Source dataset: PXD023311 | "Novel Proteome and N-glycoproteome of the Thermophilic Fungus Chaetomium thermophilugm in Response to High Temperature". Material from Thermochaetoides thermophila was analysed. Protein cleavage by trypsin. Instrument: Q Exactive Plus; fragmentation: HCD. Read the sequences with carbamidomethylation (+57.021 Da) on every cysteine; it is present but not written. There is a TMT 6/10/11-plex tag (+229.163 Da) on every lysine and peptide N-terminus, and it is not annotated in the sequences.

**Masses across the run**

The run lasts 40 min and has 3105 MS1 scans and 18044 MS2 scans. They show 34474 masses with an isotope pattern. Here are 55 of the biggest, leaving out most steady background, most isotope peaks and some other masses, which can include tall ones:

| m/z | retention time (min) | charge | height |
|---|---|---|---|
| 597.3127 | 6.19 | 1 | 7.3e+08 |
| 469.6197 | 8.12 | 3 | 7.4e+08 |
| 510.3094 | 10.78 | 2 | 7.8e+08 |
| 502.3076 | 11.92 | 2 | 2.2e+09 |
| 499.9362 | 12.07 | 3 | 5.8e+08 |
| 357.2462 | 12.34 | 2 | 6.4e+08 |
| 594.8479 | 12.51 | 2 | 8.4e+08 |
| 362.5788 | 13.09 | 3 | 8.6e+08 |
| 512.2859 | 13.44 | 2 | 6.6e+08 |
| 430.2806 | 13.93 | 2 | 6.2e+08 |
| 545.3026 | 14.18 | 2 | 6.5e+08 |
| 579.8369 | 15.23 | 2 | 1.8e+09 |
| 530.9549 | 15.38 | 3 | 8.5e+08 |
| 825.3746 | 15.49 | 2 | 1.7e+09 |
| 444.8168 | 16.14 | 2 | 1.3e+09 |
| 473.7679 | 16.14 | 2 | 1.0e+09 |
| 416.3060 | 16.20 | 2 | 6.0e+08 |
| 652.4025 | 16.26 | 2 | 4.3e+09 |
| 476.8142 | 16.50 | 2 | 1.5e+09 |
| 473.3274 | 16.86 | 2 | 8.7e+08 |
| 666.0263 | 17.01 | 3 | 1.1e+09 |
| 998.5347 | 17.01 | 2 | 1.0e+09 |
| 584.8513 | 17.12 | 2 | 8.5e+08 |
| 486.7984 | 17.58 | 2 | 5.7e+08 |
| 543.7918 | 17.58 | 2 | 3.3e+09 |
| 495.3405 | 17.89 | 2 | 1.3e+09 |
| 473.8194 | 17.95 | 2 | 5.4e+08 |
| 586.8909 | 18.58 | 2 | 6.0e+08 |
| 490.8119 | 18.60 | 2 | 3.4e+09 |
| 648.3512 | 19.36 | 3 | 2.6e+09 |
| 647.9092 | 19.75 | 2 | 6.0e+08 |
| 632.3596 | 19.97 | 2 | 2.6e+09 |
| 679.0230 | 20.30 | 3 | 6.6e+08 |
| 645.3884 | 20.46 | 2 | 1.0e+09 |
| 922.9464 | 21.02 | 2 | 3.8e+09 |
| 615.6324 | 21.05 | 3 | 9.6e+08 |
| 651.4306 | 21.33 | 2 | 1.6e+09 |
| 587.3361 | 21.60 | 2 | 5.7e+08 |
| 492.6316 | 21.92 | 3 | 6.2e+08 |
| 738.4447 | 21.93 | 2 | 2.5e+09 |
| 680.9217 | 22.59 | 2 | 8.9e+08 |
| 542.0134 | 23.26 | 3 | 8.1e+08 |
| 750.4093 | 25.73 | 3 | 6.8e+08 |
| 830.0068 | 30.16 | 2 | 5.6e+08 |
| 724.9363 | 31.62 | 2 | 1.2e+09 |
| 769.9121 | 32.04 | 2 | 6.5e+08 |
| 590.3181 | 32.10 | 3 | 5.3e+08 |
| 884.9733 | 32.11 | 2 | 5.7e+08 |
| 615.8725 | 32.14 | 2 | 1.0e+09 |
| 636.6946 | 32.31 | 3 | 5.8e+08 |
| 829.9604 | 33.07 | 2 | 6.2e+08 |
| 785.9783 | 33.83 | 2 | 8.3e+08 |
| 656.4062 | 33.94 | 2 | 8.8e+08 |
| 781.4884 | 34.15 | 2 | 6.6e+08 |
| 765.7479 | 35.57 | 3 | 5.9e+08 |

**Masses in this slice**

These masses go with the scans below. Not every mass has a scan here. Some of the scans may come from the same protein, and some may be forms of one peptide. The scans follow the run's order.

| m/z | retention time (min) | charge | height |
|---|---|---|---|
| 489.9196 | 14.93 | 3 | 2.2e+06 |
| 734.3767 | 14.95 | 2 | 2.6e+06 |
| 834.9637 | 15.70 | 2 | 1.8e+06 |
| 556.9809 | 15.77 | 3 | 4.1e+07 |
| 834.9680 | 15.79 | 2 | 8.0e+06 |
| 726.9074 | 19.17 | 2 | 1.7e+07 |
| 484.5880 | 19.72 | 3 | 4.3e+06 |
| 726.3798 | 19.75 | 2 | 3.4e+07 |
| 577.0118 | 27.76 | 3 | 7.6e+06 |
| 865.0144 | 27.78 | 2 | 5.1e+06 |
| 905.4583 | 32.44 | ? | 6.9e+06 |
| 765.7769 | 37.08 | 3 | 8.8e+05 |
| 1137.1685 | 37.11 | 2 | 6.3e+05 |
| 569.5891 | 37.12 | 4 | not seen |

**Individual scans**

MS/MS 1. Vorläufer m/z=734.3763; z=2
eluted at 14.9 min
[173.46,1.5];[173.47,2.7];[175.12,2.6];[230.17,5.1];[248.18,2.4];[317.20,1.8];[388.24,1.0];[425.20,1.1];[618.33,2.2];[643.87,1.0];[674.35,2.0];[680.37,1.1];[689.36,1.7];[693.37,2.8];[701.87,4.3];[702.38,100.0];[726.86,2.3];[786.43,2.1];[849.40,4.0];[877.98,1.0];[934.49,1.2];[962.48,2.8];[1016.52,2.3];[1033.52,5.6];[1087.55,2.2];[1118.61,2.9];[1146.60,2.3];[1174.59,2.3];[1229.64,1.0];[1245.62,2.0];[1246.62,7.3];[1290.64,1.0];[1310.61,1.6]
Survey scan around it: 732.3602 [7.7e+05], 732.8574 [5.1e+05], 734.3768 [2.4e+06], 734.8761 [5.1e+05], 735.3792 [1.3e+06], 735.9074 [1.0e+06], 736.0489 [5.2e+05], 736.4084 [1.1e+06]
Assigned peaks:
mz,ion
175.12,y1
230.17,cleaved tag
317.20,b1
388.24,b2
618.33,b4
689.36,b5
702.38,parent-CH4SO++
786.43,y7-CH4SO
849.40,b6
934.49,a7
962.48,b7
1016.52,y9-CH4SO
1033.52,b8
1087.55,y10-CH4SO
1118.61,a9
1146.60,b9
1229.64,b10-CH4SO
Putative IDs:
1. SATEACIAIM(+15.99)R, probability 0.90
Protein: T-complex protein 1 subunit alpha (CTHT_0036130, G0S7A2, Chaetomium thermophilum)

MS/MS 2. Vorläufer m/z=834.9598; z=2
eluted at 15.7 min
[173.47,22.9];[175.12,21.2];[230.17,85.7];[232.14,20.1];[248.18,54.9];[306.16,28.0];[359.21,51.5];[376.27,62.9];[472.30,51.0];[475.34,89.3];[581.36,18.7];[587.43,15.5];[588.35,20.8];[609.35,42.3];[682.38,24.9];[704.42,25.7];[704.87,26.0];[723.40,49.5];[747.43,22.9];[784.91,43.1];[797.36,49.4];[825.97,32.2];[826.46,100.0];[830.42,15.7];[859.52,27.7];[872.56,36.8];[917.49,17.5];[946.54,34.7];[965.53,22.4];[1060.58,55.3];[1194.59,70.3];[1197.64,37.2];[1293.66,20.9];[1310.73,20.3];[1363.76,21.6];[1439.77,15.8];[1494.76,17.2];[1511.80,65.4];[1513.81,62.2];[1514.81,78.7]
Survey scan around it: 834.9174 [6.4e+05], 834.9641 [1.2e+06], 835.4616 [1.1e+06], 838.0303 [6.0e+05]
Assigned peaks:
mz,ion
230.17,cleaved tag
359.21,b1
376.27,y1
472.30,b2
475.34,y2
581.36,a3
609.35,b3
704.42,y4
723.40,b4
825.97,parent-H2O++
826.46,parent-NH3++
946.54,y6
965.53,b6
1060.58,y7
1194.59,b8
1197.64,y8
1293.66,b9
1310.73,y9
Putative IDs:
1. ELHNIENDVK, probability 0.90
Protein: V-type proton ATPase subunit C (CTHT_0059350, G0SEQ7, Chaetomium thermophilum)

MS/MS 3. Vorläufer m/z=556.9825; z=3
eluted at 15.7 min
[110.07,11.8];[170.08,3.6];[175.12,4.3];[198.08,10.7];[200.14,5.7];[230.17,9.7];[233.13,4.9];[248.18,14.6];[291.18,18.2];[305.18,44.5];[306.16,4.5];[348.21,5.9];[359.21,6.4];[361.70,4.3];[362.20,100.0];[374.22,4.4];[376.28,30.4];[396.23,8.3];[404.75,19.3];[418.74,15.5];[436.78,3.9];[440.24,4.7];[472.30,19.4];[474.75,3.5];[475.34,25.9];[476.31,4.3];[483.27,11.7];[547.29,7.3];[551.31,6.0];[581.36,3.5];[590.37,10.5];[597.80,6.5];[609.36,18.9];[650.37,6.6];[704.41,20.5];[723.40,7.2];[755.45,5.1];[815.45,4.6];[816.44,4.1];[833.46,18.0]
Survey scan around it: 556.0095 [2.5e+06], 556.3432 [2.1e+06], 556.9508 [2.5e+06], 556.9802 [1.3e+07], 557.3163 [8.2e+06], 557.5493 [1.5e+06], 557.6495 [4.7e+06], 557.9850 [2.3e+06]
The same neutral mass as scan 2, in a different charge state and at about the same time. The peaks in common include that scan's b1, b2, b3, b4, y1, y2 and y4.
Assigned peaks:
mz,ion
110.07,imm. H
230.17,cleaved tag
305.18,b3++
359.21,b1
362.20,b4++
376.28,y1
418.74,b5++
472.30,b2
474.75,b6-NH3++
475.34,y2
483.27,b6++
551.31,parent-NH3+++
581.36,a3
590.37,y3
597.80,b8++
609.36,b3
704.41,y4
723.40,b4
815.45,y5-H2O
816.44,y5-NH3
833.46,y5
Putative IDs:
1. ELHNIENDVK, probability 0.99
Protein: V-type proton ATPase subunit C (CTHT_0059350, G0SEQ7, Chaetomium thermophilum)

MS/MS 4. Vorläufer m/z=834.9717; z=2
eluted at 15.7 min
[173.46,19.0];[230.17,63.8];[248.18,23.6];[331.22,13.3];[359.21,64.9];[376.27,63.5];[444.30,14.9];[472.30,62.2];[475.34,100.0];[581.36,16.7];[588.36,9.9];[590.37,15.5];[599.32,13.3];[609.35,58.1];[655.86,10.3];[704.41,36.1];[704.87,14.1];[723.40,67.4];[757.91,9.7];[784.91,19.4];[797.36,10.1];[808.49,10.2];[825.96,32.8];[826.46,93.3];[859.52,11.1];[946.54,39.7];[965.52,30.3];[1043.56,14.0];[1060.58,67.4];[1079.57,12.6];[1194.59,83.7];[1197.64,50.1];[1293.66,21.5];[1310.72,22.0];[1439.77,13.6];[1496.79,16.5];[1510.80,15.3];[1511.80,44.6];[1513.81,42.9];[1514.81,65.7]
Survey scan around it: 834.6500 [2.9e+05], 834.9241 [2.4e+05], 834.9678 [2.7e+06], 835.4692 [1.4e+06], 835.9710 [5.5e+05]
The same neutral mass as scan 3, at another charge and at about the same time. The peaks in common include scan 3's b1, b2, b3, b4, y1, y2, y3 and y4.
Assigned peaks:
mz,ion
230.17,cleaved tag
331.22,a1
359.21,b1
376.27,y1
444.30,a2
472.30,b2
475.34,y2
581.36,a3
590.37,y3
599.32,y8++
609.35,b3
655.86,y9++
704.41,y4
723.40,b4
825.96,parent-H2O++
826.46,parent-NH3++
946.54,y6
965.52,b6
1043.56,y7-NH3
1060.58,y7
1079.57,b7
1194.59,b8
1197.64,y8
1293.66,b9
1310.72,y9
Putative IDs:
1. ELHNIENDVK, probability 0.99
Protein: V-type proton ATPase subunit C (CTHT_0059350, G0SEQ7, Chaetomium thermophilum)

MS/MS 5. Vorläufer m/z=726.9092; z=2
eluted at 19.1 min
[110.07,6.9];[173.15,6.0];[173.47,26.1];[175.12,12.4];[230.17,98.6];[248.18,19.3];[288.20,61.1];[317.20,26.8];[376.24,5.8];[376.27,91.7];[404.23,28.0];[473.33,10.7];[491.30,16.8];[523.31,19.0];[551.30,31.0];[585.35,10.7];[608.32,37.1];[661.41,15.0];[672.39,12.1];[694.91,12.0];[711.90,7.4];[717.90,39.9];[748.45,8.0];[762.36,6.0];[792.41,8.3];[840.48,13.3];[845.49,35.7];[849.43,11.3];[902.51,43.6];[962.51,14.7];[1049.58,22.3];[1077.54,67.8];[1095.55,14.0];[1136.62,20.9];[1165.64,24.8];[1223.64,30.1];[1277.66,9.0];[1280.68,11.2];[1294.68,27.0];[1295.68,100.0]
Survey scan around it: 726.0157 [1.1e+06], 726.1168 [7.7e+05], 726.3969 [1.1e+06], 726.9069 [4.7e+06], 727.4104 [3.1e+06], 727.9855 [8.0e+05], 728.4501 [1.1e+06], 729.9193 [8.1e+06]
Assigned peaks:
mz,ion
230.17,cleaved tag
317.20,b1
376.24,a2
376.27,y1
404.23,b2
491.30,y2
523.31,a3
551.30,b3
608.32,b4
661.41,y4
717.90,parent-H2O++
792.41,b6
845.49,y6
849.43,b7
902.51,y7
962.51,b8
1049.58,y8
1077.54,b9
1136.62,y9
Putative IDs:
1. SSFGPSGLDK, probability 0.99
Protein: T-complex protein 1 subunit alpha (CTHT_0036130, G0S7A2, Chaetomium thermophilum)

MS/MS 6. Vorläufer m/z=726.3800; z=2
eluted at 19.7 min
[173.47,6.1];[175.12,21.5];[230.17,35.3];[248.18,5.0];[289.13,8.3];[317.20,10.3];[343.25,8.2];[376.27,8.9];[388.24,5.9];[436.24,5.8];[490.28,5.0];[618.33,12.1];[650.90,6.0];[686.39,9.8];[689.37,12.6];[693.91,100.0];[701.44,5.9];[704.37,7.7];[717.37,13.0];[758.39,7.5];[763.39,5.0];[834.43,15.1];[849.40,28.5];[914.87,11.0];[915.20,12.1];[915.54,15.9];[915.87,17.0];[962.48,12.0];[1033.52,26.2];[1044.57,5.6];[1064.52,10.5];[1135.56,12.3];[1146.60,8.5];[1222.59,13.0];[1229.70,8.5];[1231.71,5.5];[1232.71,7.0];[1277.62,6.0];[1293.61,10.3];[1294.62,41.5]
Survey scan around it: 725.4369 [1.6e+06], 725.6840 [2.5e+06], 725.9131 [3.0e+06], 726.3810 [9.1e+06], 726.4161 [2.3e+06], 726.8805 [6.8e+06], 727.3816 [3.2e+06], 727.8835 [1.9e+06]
Relative to scan 1, this peptide measures about 15.99 Da lighter. Recurring here: that scan's b2, b4, b5, b6, b7, b8, b9 and y1.
Assigned peaks:
mz,ion
175.12,y1
230.17,cleaved tag
289.13,y2-NH3
317.20,b1
388.24,b2
490.28,y4
618.33,b4
689.37,b5
717.37,parent-H2O++
763.39,y6
834.43,y7
849.40,b6
962.48,b7
1033.52,b8
1064.52,y9
1135.56,y10
1146.60,b9
Putative IDs:
1. SATEACIAIMR, probability 0.99
Protein: T-complex protein 1 subunit alpha (CTHT_0036130, G0S7A2, Chaetomium thermophilum)

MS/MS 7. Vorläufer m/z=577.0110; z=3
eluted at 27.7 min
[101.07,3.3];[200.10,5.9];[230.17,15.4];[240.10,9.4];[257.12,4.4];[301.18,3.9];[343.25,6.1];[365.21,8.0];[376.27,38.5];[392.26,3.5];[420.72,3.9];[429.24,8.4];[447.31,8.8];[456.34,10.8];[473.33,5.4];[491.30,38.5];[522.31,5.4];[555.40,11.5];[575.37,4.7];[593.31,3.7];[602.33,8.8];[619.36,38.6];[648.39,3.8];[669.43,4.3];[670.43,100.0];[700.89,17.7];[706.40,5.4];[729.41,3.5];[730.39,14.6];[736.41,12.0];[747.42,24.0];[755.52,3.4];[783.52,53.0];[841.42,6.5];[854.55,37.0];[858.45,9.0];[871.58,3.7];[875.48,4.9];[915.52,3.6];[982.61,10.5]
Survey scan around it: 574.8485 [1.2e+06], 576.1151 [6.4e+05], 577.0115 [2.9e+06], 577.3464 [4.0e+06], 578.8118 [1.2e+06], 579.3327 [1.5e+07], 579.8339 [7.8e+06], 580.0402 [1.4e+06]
Assigned peaks:
mz,ion
101.07,imm. Q
200.10,int(AQ)
230.17,cleaved tag
257.12,int(QQ)
301.18,y3-H2O++
343.25,b1
365.21,y4-H2O++
376.27,y1
429.24,y5-H2O++
456.34,b2
491.30,y2
555.40,b3
602.33,y3-NH3
619.36,y3
670.43,b4
729.41,y4-H2O
730.39,y4-NH3
747.42,y4
755.52,a5
783.52,b5
854.55,b6
858.45,y5-NH3
875.48,y5
982.61,b7
Putative IDs:
1. ILVDLAQQQDK, probability 0.99
Protein: T-complex protein 1 subunit alpha (CTHT_0036130, G0S7A2, Chaetomium thermophilum)

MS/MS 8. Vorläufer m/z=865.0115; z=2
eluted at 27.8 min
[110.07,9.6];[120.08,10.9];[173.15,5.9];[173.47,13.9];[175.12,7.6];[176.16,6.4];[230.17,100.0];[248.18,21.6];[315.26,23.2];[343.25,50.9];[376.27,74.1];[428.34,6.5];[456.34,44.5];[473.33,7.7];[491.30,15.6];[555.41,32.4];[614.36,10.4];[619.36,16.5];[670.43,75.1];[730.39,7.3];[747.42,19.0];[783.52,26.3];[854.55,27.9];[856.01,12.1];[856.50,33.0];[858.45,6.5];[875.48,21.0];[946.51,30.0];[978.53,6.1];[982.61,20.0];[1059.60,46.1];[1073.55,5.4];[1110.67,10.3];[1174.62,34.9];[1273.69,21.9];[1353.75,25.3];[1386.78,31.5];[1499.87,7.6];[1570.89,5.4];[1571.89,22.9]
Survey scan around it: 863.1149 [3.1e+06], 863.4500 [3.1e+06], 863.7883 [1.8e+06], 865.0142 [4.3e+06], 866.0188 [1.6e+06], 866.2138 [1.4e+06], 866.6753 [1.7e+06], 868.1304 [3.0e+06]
Same neutral mass as scan 7, at another charge and at about the same time. Recurring here: scan 7's b5, b6, b7, y1, y2, y3, y4 and y5.
Assigned peaks:
mz,ion
230.17,cleaved tag
315.26,a1
343.25,b1
376.27,y1
428.34,a2
456.34,b2
491.30,y2
555.41,b3
619.36,y3
670.43,b4
730.39,y4-NH3
747.42,y4
783.52,b5
854.55,b6
856.01,parent-H2O++
856.50,parent-NH3++
858.45,y5-NH3
875.48,y5
946.51,y6
982.61,b7
1059.60,y7
1110.67,b8
1174.62,y8
1273.69,y9
1353.75,b10
1386.78,y10
Putative IDs:
1. ILVDLAQQQDK, probability 0.99
Protein: T-complex protein 1 subunit alpha (CTHT_0036130, G0S7A2, Chaetomium thermophilum)

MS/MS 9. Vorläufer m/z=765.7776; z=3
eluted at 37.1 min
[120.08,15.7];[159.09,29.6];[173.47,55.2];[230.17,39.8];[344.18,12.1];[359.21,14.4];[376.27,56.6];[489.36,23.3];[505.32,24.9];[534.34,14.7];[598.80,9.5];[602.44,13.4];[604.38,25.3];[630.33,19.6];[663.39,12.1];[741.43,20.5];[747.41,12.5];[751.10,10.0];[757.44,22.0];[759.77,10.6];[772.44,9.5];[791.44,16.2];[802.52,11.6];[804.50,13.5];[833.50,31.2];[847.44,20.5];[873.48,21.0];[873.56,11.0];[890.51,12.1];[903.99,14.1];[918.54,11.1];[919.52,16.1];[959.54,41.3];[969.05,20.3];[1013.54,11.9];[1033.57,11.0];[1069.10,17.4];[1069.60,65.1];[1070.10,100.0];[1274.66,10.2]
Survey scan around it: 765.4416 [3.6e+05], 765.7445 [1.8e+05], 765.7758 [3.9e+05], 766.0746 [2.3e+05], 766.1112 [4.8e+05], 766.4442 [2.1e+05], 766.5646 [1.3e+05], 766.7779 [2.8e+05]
Assigned peaks: no assignments
Putative IDs: unassigned

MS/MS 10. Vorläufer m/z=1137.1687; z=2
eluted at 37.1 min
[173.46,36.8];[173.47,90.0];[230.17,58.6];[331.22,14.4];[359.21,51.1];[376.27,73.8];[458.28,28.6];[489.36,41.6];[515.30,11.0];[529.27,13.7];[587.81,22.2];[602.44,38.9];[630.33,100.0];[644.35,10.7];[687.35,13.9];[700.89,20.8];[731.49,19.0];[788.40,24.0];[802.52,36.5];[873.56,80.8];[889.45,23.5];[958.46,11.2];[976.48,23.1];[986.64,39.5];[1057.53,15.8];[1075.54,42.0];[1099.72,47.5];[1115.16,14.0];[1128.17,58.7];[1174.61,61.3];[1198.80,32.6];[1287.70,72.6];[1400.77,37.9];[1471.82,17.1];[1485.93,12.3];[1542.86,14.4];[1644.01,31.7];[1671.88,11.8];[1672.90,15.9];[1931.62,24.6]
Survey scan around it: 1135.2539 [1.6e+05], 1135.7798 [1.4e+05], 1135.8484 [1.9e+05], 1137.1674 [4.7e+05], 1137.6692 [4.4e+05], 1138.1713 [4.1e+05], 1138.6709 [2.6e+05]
Assigned peaks:
mz,ion
230.17,cleaved tag
331.22,a1
359.21,b1
376.27,y1
458.28,b2
489.36,y2
515.30,b3
602.44,y3
630.33,b4
687.35,b5
731.49,y4
788.40,b6
802.52,y5
873.56,y6
889.45,b7
958.46,b8-H2O
976.48,b8
986.64,y7
1057.53,b9-H2O
1075.54,b9
1099.72,y8
1128.17,parent-H2O++
1174.61,b10
1198.80,y9
1287.70,b11
1400.77,b12
1471.82,b13
1485.93,y12
1542.86,b14
1644.01,y14
1671.88,b15
1672.90,b15 13C
Putative IDs:
1. EVGDGTTSVVLIAAELLK, probability 0.99
Protein: T-complex protein 1 subunit alpha (CTHT_0036130, G0S7A2, Chaetomium thermophilum)

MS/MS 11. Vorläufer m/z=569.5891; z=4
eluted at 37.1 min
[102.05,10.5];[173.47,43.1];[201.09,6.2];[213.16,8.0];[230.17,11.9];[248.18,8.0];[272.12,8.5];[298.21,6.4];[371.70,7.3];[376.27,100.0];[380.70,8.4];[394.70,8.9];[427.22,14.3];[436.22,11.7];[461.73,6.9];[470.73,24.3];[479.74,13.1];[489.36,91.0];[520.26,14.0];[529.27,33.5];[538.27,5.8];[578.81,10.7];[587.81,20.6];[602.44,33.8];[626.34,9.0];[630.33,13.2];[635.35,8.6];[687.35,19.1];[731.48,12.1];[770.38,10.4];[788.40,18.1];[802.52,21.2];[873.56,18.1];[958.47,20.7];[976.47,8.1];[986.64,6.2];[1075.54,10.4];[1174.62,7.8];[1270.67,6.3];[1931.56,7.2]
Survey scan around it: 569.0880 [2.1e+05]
Assigned peaks:
mz,ion
102.05,imm. E
201.09,int(AE)
213.16,int(VL)
230.17,cleaved tag
272.12,int(VGD)
298.21,int(LIA)
376.27,y1
489.36,y2
602.44,y3
630.33,b4
687.35,b5
731.48,y4
770.38,b6-H2O
788.40,b6
802.52,y5
873.56,y6
958.47,b8-H2O
976.47,b8
986.64,y7
1075.54,b9
1174.62,b10
Putative IDs:
1. EVGDGTTSVVLIAAELLK via the M+2 peak, probability 0.99
Protein: T-complex protein 1 subunit alpha (CTHT_0036130, G0S7A2, Chaetomium thermophilum)

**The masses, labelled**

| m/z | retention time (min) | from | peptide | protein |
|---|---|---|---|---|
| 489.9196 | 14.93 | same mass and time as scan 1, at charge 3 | SATEACIAIM(+15.99)R | T-complex protein 1 subunit alpha (G0S7A2) |
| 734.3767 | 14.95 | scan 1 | SATEACIAIM(+15.99)R | T-complex protein 1 subunit alpha (G0S7A2) |
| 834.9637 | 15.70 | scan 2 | ELHNIENDVK | V-type proton ATPase subunit C (G0SEQ7) |
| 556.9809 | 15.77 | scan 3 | ELHNIENDVK | V-type proton ATPase subunit C (G0SEQ7) |
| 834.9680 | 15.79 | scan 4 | ELHNIENDVK | V-type proton ATPase subunit C (G0SEQ7) |
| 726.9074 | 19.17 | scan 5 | SSFGPSGLDK | T-complex protein 1 subunit alpha (G0S7A2) |
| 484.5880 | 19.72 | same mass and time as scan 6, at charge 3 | SATEACIAIMR | T-complex protein 1 subunit alpha (G0S7A2) |
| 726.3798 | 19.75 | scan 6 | SATEACIAIMR | T-complex protein 1 subunit alpha (G0S7A2) |
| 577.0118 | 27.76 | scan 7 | ILVDLAQQQDK | T-complex protein 1 subunit alpha (G0S7A2) |
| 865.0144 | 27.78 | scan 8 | ILVDLAQQQDK | T-complex protein 1 subunit alpha (G0S7A2) |
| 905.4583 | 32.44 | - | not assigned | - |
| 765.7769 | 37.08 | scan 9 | not assigned | - |
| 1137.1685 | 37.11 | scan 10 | EVGDGTTSVVLIAAELLK | T-complex protein 1 subunit alpha (G0S7A2) |
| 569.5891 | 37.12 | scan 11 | EVGDGTTSVVLIAAELLK via the M+2 peak | T-complex protein 1 subunit alpha (G0S7A2) |

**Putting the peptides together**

- Scans 1, 5, 6, 7, 8, 10 and 11: 4 peptides of T-complex protein 1 subunit alpha (CTHT_0036130, G0S7A2, Chaetomium thermophilum). These scans cover residues 42-51, 82-110 and 536-546 of its 566 residues.